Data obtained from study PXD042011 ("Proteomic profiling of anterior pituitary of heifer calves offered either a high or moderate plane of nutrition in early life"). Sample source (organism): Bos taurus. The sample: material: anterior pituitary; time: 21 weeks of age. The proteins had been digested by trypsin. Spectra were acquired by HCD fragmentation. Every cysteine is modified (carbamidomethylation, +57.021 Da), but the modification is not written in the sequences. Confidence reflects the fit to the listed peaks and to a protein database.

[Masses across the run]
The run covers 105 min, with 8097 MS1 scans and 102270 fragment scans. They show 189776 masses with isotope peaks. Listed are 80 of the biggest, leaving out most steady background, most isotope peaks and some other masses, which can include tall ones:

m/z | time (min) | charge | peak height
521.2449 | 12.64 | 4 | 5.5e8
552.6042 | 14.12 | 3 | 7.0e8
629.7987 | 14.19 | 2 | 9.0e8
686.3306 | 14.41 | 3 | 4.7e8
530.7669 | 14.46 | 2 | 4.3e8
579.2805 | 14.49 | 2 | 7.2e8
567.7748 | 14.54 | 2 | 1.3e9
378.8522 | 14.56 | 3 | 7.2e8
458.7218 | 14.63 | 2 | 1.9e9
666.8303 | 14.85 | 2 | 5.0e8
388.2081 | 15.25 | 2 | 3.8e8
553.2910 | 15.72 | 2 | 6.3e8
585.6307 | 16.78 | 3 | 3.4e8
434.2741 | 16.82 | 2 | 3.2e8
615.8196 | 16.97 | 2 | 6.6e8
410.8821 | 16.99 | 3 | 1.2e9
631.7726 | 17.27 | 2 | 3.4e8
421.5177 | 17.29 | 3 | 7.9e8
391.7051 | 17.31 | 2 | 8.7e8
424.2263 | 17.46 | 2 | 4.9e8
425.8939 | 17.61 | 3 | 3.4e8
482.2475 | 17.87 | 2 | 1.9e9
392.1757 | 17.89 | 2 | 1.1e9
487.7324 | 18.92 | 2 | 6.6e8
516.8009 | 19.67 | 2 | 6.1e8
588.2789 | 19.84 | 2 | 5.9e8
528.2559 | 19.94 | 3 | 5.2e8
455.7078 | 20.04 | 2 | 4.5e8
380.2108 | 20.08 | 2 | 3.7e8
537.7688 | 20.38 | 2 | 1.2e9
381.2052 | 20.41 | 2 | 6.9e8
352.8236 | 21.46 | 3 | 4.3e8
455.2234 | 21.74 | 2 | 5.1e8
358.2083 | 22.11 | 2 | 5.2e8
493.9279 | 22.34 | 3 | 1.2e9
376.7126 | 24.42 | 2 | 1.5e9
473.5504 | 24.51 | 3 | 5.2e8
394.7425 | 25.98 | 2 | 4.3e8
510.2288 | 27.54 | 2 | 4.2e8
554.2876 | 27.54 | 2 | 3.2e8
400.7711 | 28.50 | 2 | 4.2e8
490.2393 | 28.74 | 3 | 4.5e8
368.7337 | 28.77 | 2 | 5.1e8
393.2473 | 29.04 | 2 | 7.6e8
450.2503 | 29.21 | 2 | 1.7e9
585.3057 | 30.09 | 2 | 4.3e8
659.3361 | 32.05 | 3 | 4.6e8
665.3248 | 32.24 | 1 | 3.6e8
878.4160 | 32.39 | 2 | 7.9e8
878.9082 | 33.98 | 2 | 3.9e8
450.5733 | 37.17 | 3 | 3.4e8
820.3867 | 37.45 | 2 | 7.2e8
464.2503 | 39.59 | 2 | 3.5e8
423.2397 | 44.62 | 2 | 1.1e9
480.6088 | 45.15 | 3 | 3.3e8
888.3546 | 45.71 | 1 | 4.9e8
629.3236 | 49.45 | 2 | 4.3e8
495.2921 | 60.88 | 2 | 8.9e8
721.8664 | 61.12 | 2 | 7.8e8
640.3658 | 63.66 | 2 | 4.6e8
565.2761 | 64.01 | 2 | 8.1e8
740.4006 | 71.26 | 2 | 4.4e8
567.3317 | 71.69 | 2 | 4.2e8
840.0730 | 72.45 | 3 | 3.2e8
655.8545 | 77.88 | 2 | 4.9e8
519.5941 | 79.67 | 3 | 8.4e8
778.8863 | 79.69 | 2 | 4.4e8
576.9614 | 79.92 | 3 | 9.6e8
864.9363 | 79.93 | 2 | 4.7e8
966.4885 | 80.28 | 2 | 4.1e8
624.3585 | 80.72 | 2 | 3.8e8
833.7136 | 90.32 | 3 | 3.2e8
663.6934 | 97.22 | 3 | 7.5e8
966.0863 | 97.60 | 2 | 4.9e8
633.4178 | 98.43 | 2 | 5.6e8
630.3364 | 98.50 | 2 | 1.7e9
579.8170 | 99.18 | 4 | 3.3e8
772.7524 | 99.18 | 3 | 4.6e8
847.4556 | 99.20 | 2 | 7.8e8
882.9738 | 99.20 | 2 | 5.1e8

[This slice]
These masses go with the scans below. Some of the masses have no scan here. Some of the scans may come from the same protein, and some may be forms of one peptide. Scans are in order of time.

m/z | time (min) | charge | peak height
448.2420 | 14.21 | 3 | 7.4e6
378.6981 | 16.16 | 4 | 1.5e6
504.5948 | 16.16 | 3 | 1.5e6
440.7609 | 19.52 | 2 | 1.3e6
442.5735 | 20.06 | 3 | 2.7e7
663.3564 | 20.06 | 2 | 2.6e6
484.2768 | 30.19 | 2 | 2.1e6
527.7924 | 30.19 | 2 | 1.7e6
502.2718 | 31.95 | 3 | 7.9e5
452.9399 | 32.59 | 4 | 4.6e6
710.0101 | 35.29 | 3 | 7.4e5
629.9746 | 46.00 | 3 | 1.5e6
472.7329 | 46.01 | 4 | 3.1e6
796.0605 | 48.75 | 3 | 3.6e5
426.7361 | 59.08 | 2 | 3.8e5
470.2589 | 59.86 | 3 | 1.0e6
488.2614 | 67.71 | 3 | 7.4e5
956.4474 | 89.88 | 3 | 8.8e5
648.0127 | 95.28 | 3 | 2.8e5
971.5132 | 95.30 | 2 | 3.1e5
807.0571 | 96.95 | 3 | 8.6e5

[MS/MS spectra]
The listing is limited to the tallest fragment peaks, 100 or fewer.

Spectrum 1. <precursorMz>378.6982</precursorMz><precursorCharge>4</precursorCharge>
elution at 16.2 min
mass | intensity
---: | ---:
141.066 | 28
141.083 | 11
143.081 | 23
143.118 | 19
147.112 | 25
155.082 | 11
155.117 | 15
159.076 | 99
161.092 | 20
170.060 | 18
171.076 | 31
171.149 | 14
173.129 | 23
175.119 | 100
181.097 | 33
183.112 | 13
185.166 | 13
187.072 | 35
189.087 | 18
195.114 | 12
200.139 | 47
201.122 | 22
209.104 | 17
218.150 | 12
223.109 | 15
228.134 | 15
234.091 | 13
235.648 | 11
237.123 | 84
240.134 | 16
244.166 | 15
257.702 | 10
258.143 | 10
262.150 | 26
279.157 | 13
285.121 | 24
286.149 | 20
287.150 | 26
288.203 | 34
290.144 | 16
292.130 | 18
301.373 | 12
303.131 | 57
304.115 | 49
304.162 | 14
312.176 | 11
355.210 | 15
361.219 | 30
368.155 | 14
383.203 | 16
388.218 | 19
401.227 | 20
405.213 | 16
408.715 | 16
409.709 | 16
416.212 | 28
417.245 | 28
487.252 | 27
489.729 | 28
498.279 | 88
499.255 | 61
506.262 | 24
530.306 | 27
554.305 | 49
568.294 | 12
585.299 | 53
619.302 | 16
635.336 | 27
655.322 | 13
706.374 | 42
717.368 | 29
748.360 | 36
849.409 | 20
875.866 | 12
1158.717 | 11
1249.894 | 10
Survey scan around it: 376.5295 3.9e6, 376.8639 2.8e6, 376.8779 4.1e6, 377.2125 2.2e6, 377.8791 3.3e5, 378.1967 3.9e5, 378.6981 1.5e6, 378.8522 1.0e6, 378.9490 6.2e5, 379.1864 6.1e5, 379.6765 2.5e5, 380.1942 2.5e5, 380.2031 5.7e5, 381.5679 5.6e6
Fragment assignments: y1 = 175.119; y2 = 262.150; y3 = 361.219; y4 = 498.279; y5 = 635.336; y6 = 706.374; y8²⁺ = 499.255; b2 = 189.087; b3 = 303.131; b4 = 416.212; y7-H2O²⁺ = 408.715; b2-H2O = 171.076; b3-H2O = 285.121; a2 = 161.092; a4 = 388.218
Assignment: STNIVYQAHHVSR, 0.99
Probable second peptide in the scan: DAVTYTEHAK [z=3] - y1 = 147.112; b2 = 187.072; y2 = 218.150; y3 = 355.210; y5 = 585.299; y6 = 748.360; y7 = 849.409

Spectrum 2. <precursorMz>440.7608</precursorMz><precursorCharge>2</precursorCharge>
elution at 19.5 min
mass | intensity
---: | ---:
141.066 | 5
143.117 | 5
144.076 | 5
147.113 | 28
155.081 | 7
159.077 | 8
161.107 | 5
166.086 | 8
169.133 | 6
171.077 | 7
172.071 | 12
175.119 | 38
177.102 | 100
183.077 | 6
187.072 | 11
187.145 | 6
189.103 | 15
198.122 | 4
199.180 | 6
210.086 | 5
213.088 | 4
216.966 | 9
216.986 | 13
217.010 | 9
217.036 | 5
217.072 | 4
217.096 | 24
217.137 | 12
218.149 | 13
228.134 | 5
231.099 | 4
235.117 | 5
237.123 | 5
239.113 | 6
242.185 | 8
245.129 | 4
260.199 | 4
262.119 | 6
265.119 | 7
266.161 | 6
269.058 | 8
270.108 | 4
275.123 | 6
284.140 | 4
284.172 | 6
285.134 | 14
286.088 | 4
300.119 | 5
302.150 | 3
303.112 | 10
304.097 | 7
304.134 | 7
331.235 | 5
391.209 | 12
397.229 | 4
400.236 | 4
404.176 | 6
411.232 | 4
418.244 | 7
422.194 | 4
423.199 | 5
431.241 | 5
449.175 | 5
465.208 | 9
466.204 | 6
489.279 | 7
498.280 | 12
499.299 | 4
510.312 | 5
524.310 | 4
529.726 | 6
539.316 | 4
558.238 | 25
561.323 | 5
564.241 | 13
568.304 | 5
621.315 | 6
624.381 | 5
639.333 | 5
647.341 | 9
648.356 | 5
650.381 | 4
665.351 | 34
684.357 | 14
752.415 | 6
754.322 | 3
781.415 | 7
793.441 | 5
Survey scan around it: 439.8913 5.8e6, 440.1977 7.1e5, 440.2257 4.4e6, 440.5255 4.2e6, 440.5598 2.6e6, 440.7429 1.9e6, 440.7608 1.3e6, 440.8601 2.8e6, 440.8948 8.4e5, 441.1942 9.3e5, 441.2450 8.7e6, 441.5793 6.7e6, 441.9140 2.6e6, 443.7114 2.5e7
Fragment assignments: y1 = 147.113; y2 = 260.199; y4 = 524.310; y5 = 639.333; y6 = 752.415; b2 = 242.185; b5 = 621.315
Assignment: KIDTYLK, 0.55

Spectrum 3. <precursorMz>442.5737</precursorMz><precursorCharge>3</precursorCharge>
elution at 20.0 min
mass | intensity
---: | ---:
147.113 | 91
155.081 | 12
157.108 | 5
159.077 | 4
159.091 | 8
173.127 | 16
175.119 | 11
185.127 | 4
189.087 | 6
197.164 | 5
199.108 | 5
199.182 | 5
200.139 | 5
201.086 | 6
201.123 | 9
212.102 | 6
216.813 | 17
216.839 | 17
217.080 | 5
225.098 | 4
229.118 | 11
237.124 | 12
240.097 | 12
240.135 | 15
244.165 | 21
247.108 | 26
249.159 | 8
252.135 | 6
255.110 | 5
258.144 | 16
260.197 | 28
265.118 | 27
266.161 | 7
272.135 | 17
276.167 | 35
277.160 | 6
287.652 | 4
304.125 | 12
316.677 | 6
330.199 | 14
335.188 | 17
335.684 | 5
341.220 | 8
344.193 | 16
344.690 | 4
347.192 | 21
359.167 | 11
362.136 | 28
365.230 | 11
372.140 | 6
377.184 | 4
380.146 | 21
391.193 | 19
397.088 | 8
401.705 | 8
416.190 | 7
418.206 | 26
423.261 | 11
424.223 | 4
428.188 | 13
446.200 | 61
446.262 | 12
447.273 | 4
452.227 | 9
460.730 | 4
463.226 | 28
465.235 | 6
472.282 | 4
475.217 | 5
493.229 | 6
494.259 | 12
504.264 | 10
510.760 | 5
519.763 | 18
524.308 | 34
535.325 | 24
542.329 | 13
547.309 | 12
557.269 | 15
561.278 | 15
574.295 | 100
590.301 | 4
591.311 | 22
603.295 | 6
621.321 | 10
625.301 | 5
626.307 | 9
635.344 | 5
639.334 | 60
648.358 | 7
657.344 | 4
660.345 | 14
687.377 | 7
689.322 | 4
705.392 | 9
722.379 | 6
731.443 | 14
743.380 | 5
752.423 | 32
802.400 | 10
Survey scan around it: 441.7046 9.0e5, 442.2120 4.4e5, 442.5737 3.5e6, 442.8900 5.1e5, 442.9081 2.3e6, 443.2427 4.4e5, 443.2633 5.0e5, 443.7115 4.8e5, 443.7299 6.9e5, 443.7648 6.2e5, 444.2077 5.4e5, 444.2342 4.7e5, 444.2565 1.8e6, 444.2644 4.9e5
Fragment assignments: y1 = 147.113; y2 = 260.197; y3 = 423.261; y4 = 524.308; y5 = 639.334; y6 = 752.423; b2 = 272.135; b3 = 359.167; b4 = 446.200; b5 = 574.295; b5²⁺ = 287.652; b6 = 687.377; b6²⁺ = 344.193; b7 = 802.400; b7²⁺ = 401.705; b8²⁺ = 452.227; b10²⁺ = 590.301; y5-H2O = 621.321; b2-NH3 = 255.110; b4-H2O = 428.188; b5-NH3 = 557.269; b6-H2O²⁺ = 335.188; b6-NH3²⁺ = 335.684; a4 = 418.206; int(DT-CO) = 189.087; int(ID-CO) = 201.123; int(DT) = 217.080; int(ID) = 229.118; int(TY-CO) = 237.124; int(TY-H2O) = 247.108; int(TY) = 265.118; int(DTY-H2O) = 362.136; int(DTY) = 380.146; int(IDTY) = 493.229
Assignment: RDSSKIDTYLK, 0.99

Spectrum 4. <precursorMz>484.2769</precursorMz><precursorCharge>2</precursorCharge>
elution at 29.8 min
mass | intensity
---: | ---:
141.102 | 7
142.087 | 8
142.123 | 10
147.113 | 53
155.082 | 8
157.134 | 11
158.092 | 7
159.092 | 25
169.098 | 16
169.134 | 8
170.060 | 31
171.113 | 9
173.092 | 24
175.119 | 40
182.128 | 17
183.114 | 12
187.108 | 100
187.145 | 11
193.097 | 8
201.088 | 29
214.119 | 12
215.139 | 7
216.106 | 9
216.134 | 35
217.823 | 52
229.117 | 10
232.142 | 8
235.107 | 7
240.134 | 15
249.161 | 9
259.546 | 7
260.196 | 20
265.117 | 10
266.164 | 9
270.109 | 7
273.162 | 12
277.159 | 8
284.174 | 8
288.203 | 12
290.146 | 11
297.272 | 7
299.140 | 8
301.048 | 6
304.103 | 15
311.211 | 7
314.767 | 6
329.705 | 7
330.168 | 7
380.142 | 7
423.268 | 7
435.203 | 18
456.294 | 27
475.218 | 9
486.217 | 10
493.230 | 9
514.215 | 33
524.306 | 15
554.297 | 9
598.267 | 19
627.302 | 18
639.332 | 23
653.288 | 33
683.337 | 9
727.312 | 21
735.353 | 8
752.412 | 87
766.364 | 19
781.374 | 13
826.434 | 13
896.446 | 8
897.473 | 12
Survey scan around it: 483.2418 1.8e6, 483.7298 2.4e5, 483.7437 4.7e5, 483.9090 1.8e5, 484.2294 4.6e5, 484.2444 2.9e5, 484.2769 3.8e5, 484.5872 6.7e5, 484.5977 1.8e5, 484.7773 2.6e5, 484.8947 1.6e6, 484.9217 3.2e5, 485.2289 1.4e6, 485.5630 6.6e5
Compared with scan 3, this peptide measures about 358.16 Da lighter. The peaks in common include that scan's y1, y2, y4, y5 and y6. Shifted by that mass: that scan's b5 to 216.134 (b2 here).
Fragment assignments: y1 = 147.113; y2 = 260.196; y4 = 524.306; y5 = 639.332; y6 = 752.412; b2 = 216.134; b3-H2O = 311.211; int(IDT) = 330.168; int(DTY) = 380.142; int(IDTY) = 493.230
Assignment: SKIDTYLK, 0.99

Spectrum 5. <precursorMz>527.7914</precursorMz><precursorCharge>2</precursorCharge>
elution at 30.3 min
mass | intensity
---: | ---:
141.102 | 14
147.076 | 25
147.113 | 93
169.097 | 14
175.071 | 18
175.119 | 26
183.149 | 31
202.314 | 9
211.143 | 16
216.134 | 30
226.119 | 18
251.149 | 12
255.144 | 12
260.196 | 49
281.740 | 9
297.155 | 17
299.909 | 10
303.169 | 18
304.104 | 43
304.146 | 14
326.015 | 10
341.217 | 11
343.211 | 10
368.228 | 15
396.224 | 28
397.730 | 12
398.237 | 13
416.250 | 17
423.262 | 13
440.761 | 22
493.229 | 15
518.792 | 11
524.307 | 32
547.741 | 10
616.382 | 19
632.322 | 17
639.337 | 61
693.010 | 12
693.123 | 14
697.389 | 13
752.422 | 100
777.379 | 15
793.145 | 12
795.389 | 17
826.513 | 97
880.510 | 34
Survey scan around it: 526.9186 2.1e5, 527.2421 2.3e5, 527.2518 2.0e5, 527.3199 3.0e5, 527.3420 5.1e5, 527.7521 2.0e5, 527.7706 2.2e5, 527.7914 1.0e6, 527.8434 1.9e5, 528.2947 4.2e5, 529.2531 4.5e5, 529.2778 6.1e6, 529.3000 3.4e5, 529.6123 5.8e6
Compared with scan 4, this peptide measures about 87.03 Da heavier. The two peak together, so the shorter may have broken off the longer in the ion source. Recurring here: scan 4's y1, y2, y4, y5 and y6. Moved by the same mass: that scan's b2 to 303.169 (b3 here).
Fragment assignments: y1 = 147.113; y2 = 260.196; y3 = 423.262; y4 = 524.307; y5 = 639.337; y6 = 752.422; y7 = 880.510; y7²⁺ = 440.761; b2 = 175.071; b3 = 303.169; b4 = 416.250; b6 = 632.322; b7 = 795.389; b4-H2O = 398.237; b7-H2O = 777.379; a2 = 147.076; p-H2O²⁺ = 518.792; int(SK) = 216.134; int(IDTY) = 493.229
Assignment: SSKIDTYLK, 0.99

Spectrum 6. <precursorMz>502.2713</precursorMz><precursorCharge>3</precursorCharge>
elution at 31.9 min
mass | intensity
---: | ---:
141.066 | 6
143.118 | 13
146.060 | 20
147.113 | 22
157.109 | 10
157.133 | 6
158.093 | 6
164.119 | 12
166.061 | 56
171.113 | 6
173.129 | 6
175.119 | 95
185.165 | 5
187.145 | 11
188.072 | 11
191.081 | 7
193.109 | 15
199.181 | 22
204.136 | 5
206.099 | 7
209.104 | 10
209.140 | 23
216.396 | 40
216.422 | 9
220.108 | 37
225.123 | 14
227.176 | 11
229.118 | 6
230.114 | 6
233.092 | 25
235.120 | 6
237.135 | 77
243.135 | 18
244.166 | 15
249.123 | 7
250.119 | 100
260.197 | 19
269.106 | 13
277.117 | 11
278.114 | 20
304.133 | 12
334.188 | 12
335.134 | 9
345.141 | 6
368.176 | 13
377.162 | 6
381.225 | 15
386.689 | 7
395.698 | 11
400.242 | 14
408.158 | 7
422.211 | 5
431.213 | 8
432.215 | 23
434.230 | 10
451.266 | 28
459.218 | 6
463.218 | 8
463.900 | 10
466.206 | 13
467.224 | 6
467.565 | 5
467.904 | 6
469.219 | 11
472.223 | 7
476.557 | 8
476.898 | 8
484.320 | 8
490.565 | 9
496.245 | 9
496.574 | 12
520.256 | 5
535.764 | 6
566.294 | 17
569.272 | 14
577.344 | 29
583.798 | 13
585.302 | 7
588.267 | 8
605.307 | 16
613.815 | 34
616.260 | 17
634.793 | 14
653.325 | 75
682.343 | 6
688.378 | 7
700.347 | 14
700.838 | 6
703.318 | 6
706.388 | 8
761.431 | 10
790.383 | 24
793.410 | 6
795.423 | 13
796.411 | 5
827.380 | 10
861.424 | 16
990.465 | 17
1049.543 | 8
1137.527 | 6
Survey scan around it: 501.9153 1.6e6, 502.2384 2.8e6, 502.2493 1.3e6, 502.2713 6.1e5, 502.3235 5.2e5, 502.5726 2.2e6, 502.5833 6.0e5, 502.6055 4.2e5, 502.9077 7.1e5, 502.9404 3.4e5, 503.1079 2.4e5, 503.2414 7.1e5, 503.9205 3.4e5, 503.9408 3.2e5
Fragment assignments: y1 = 147.113; y2 = 244.166; y3 = 381.225; y5 = 577.344; y6 = 706.388; y9 = 1049.543; b2 = 227.176; b6 = 700.347; y6-H2O = 688.378; b6-H2O = 682.343; a2 = 199.181
Assignment: LLTQDEVEPVHPK, 0.90

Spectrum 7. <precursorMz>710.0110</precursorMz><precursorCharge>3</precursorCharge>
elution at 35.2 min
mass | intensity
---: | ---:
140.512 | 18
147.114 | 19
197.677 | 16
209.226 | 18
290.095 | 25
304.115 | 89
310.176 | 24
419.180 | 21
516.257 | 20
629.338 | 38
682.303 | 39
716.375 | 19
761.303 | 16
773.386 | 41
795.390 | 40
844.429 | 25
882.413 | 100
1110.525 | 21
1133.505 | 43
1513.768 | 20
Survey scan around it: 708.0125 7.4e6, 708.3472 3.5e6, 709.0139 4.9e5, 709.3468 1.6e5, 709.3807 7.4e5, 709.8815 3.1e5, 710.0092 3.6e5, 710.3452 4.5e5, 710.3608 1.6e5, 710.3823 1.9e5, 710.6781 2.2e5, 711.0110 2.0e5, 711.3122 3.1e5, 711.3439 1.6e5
Fragment assignments: y1 = 147.114; y2 = 310.176; y5 = 682.303; y6 = 795.390; y7 = 882.413; y9 = 1110.525; b5 = 516.257; b6 = 629.338; b7 = 716.375; b8 = 773.386; b9 = 844.429; b12 = 1133.505
Assignment: RTGSNISGASSDISLDEQYK, 0.99

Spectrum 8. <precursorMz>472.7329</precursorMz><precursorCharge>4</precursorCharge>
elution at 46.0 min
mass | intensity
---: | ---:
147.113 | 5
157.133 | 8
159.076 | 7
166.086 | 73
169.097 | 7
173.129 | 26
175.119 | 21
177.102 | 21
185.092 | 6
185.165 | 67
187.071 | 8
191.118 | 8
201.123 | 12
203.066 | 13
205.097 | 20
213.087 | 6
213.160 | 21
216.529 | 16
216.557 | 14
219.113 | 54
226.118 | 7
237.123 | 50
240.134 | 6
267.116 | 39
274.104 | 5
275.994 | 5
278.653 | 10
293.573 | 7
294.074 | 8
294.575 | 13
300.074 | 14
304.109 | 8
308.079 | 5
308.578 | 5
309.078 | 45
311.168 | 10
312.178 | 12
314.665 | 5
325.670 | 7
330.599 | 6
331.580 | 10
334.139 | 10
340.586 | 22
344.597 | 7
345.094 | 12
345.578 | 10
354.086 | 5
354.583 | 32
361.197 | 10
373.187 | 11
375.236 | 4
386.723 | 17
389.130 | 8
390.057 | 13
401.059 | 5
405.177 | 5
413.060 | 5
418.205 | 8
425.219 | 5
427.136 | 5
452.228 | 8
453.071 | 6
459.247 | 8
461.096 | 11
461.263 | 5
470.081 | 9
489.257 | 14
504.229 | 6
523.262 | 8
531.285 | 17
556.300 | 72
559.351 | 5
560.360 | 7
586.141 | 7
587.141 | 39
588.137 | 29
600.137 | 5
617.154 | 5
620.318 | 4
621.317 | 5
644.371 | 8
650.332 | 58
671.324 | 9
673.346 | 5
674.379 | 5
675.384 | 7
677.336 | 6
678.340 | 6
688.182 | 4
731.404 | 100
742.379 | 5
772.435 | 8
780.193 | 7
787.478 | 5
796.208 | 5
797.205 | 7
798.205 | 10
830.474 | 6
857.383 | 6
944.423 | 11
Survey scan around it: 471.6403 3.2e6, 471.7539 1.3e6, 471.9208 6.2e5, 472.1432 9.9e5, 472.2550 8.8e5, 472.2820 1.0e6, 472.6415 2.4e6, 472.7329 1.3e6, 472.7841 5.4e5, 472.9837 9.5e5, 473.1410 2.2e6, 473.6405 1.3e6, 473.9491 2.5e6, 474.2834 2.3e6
Fragment assignments: y1 = 175.119; y2 = 312.178; y3 = 459.247; y4 = 556.300; y4²⁺ = 278.653; y5 = 671.324; y7 = 857.383; y8 = 944.423; b2 = 205.097; b3 = 361.197; b4 = 489.257; b6 = 673.346; a2 = 177.102; a4 = 461.263
Assignment: GFRQPSASLSDADPFHR, 0.99
Probable second peptide in the scan: ALPAAAIEGPAYNR [z=3] - y3 = 452.228; y4 = 523.262; y5 = 620.318; y6 = 677.336

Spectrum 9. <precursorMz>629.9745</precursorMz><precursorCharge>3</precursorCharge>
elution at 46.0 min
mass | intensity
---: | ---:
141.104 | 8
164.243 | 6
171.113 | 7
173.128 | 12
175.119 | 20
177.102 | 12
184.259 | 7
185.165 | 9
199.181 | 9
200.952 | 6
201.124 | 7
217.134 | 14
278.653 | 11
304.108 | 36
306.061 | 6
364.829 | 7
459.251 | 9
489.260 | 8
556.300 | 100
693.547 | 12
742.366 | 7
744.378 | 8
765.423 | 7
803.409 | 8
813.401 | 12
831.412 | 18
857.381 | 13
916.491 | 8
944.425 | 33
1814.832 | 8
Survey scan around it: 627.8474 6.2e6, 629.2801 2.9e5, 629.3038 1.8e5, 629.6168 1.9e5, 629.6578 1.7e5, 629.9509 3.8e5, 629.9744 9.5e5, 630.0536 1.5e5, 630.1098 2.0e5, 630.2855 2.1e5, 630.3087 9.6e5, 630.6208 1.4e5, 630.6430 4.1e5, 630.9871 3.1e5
The same neutral mass as scan 8, in a different charge state and at about the same time. Recurring here: scan 8's b4, y1, y3, y4, y4²⁺, y7 and y8.
Fragment assignments: y1 = 175.119; y3 = 459.251; y4 = 556.300; y4²⁺ = 278.653; y6 = 742.366; y7 = 857.381; y8 = 944.425; b4 = 489.260; b7 = 744.378; b8 = 831.412; b8-H2O = 813.401; a2 = 177.102; int(SL-CO) = 173.128; int(SL) = 201.124
Assignment: GFRQPSASLSDADPFHR, 0.99

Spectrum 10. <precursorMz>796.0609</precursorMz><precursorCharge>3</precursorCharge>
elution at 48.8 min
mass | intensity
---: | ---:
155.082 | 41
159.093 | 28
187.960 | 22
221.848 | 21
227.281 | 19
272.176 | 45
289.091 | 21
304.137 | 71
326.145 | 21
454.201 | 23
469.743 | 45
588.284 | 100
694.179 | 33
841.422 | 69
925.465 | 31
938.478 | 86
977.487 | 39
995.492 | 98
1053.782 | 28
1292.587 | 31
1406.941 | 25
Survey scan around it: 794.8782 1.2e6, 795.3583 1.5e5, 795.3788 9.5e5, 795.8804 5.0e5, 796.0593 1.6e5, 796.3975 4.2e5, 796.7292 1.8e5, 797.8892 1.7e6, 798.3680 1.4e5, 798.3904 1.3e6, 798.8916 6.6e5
Fragment assignments: y8 = 588.284; y11 = 841.422; y12 = 938.478; y12²⁺ = 469.743; b12 = 995.492; b12-H2O = 977.487; int(GP) = 155.082; int(PGGGG) = 326.145
Assignment: GALGPGPATMAAPGGGGAGPPGVGGGGAGGR, 0.60

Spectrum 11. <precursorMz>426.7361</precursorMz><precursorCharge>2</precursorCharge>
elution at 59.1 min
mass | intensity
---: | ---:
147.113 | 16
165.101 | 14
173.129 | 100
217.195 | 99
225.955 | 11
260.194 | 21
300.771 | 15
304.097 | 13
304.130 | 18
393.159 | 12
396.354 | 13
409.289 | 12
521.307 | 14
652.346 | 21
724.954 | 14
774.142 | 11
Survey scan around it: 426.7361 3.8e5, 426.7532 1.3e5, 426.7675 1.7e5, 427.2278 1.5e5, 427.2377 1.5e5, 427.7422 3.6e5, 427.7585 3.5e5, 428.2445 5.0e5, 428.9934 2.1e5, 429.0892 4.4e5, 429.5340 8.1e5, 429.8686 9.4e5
Fragment assignments: y1 = 147.113; y2 = 260.194; y4 = 521.307; y5 = 652.346; a2 = 173.129; int(MFN) = 393.159
Assignment: SLMFNLK, 0.95

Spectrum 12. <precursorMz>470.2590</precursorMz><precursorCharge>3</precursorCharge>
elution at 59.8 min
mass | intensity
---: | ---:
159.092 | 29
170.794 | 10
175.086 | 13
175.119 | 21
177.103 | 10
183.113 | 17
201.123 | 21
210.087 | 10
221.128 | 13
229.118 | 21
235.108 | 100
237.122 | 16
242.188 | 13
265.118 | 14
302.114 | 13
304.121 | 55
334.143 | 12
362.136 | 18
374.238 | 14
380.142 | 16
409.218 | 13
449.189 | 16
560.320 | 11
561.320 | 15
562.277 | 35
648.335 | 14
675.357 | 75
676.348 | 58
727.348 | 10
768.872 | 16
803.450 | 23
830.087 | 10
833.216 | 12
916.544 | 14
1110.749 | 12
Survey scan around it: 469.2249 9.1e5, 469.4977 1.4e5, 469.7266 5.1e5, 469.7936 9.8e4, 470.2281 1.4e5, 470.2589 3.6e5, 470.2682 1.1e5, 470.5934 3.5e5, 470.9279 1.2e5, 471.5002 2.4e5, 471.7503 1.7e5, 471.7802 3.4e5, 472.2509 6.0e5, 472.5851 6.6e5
Fragment assignments: y1 = 175.119; y3 = 449.189; y4 = 562.277; y5 = 675.357; y6 = 803.450; y7 = 916.544; y10²⁺ = 648.335; b2 = 229.118; a2 = 201.123; int(DTY-H2O) = 362.136; int(DTY) = 380.142
Assignment: IDTYLKLLNCR, 0.99

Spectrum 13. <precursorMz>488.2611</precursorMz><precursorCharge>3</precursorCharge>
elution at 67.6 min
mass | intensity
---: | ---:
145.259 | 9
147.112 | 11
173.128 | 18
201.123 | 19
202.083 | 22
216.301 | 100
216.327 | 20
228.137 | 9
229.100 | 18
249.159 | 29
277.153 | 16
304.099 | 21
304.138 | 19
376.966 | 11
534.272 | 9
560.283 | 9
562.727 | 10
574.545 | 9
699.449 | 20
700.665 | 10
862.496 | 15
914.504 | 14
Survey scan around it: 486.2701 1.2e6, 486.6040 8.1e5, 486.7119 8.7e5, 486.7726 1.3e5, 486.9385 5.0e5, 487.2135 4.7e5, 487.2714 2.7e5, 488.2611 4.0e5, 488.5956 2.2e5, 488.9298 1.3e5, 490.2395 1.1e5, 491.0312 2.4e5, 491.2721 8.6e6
Fragment assignments: y1 = 147.112; y4 = 560.283; y7 = 914.504; b2 = 202.083; y2-NH3 = 277.153
Assignment: SNFSILQLHEFK, 0.85

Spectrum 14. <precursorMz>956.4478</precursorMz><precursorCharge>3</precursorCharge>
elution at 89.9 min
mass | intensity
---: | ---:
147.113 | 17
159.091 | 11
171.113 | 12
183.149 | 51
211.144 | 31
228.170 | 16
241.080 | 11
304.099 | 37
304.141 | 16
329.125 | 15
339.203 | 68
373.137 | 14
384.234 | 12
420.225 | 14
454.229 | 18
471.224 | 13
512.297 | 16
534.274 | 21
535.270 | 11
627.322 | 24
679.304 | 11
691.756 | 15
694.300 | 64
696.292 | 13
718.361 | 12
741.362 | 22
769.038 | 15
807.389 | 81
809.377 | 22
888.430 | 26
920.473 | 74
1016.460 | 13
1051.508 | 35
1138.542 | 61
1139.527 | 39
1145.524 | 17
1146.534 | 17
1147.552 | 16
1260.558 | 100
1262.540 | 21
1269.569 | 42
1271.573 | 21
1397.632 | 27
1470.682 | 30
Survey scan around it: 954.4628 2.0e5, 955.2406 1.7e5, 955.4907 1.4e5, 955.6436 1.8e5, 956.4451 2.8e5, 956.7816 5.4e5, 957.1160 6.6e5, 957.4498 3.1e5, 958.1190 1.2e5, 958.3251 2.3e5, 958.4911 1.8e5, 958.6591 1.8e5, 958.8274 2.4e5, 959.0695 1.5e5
Fragment assignments: y1 = 147.113; y3 = 420.225; y4 = 534.274; y5 = 694.300; y6 = 807.389; y7 = 920.473; y8 = 1051.508; y9 = 1138.542; y10 = 1269.569; y11 = 1397.632; b3 = 384.234; b4 = 512.297; b5 = 627.322; b6 = 741.362; b7 = 888.430; b9 = 1145.524; b10 = 1260.558; b11²⁺ = 679.304; b12 = 1470.682; int(PI-CO) = 183.149; int(PI) = 211.144; int(PIQ) = 339.203; int(QED) = 373.137; int(DPIQ) = 454.229; b9 13C = 1146.534
Assignment: RNLQDNFQEDPIQMSMIICNCLK, 0.99

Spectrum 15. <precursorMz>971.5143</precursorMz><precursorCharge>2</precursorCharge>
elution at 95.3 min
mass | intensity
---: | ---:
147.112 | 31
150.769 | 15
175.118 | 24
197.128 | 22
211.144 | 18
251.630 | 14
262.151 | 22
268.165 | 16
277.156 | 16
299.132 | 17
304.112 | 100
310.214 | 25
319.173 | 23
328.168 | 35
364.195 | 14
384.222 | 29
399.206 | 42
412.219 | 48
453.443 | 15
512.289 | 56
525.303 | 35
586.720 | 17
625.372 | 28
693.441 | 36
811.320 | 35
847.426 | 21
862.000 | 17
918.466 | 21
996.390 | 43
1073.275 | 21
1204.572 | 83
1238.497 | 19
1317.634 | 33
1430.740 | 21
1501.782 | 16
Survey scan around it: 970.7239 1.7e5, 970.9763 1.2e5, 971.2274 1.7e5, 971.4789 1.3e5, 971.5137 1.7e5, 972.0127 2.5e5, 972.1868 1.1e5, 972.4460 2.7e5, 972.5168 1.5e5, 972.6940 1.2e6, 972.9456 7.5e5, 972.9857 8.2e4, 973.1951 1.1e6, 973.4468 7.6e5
Fragment assignments: y1 = 175.118; y2 = 262.151; y7 = 847.426; y8 = 918.466; y11 = 1204.572; y12 = 1317.634; y13 = 1430.740; y14 = 1501.782; b2 = 211.144; b3 = 310.214; b5 = 512.289; b6 = 625.372; int(PVM) = 328.168; int(PVMA) = 399.206
Assignment: IPVMALIGNDAGWTQISR, 0.99
Probable second peptide in the scan: SPNIIFADADLDYAVEQAHQGVFFNQGQCCTAGSR [z=4] - b3 = 299.132; y3 = 319.173; b4 = 412.219; b5 = 525.303; y7 = 811.320; y9 = 996.390; y11 = 1238.497

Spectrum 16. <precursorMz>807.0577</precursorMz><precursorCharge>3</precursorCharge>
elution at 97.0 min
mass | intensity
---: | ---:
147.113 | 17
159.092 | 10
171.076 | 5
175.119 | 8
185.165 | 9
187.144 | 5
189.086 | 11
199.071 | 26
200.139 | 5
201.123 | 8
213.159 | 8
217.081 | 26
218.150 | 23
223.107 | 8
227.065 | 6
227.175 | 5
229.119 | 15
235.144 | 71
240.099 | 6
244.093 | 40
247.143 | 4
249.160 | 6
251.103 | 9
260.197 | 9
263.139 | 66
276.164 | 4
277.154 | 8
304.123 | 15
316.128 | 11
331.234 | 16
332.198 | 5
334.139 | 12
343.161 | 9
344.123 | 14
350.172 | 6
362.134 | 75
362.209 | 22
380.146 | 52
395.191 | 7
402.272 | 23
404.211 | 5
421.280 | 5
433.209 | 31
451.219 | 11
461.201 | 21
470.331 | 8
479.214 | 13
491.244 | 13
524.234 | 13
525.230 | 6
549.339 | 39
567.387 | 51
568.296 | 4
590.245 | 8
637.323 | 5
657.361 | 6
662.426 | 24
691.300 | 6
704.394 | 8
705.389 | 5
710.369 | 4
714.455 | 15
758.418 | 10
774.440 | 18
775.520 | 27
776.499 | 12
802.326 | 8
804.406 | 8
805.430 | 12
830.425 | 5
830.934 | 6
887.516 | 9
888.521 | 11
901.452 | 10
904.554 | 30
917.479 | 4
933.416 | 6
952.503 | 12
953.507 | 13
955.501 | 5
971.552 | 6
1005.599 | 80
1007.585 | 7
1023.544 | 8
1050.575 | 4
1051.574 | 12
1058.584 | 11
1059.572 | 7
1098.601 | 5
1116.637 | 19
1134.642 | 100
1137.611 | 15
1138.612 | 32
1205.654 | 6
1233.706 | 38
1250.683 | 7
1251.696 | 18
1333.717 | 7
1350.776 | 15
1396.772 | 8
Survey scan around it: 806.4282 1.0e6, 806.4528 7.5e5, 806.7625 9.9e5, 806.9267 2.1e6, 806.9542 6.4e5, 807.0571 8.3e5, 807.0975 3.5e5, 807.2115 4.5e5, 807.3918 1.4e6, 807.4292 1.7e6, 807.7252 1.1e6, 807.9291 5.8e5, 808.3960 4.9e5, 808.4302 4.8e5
Fragment assignments: y1 = 147.113; y2 = 260.197; y3²⁺ = 187.144; y4 = 470.331; y5 = 567.387; y6 = 714.455; y8 = 971.552; y9 = 1058.584; y10 = 1205.654; y11 = 1333.717; b2 = 244.093; b3 = 343.161; b2-NH3 = 227.065; W immonium = 159.092
Assignment: DQVGEENWQQFSEQFPPLLK, 0.90
Probable second peptide in the scan: ESYVETELIFALAK [z=2] - b2 = 217.081; y2 = 218.150; y3 = 331.234; b3 = 380.146; y4 = 402.272; b4 = 479.214; y5 = 549.339; y6 = 662.426; y8 = 904.554; y9 = 1005.599; y10 = 1134.642; y11 = 1233.706; y12 = 1396.772

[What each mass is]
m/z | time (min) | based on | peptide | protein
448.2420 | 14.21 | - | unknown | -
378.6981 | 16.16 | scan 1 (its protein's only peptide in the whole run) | STNIVYQAHHVSR | PAPSS2 (rests on one peptide)
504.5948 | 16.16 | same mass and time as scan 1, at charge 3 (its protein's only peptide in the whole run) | STNIVYQAHHVSR | PAPSS2 (rests on one peptide)
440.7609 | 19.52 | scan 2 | KIDTYLK (uncertain) | PRL, if the peptide is right
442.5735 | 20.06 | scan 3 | RDSSKIDTYLK | PRL
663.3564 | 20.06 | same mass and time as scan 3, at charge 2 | RDSSKIDTYLK | PRL
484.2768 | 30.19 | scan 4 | SKIDTYLK | PRL
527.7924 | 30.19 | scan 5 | SSKIDTYLK | PRL
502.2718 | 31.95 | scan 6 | LLTQDEVEPVHPK | DIDO1
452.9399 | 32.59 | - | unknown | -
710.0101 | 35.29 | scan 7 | RTGSNISGASSDISLDEQYK | OSBP
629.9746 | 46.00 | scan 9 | GFRQPSASLSDADPFHR | EMD
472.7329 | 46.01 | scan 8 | GFRQPSASLSDADPFHR | EMD
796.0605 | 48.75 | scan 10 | GALGPGPATMAAPGGGGAGPPGVGGGGAGGR (uncertain) | OSBP, if the peptide is right
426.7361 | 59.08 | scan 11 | SLMFNLK | DIDO1
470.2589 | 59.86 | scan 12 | IDTYLKLLNCR | PRL
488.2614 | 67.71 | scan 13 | SNFSILQLHEFK | VPS50
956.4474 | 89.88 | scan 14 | RNLQDNFQEDPIQMSMIICNCLK | STAT1
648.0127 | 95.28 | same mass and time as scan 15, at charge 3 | IPVMALIGNDAGWTQISR | ILVBL
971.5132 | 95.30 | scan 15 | IPVMALIGNDAGWTQISR | ILVBL
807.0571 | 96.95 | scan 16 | DQVGEENWQQFSEQFPPLLK | TNPO2

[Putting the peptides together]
- Scans 3, 4, 5 and 12: 4 peptides of Prolactin (PRL, P01239). These scans cover residues 207-222 of its 229 residues. Scan 2 may belong here too.
- Scans 6 and 11: 2 peptides of Death-inducer obliterator 1 (DIDO1, E1BCR2). These scans cover residues 729-735 and 1220-1232 of its 2196 residues.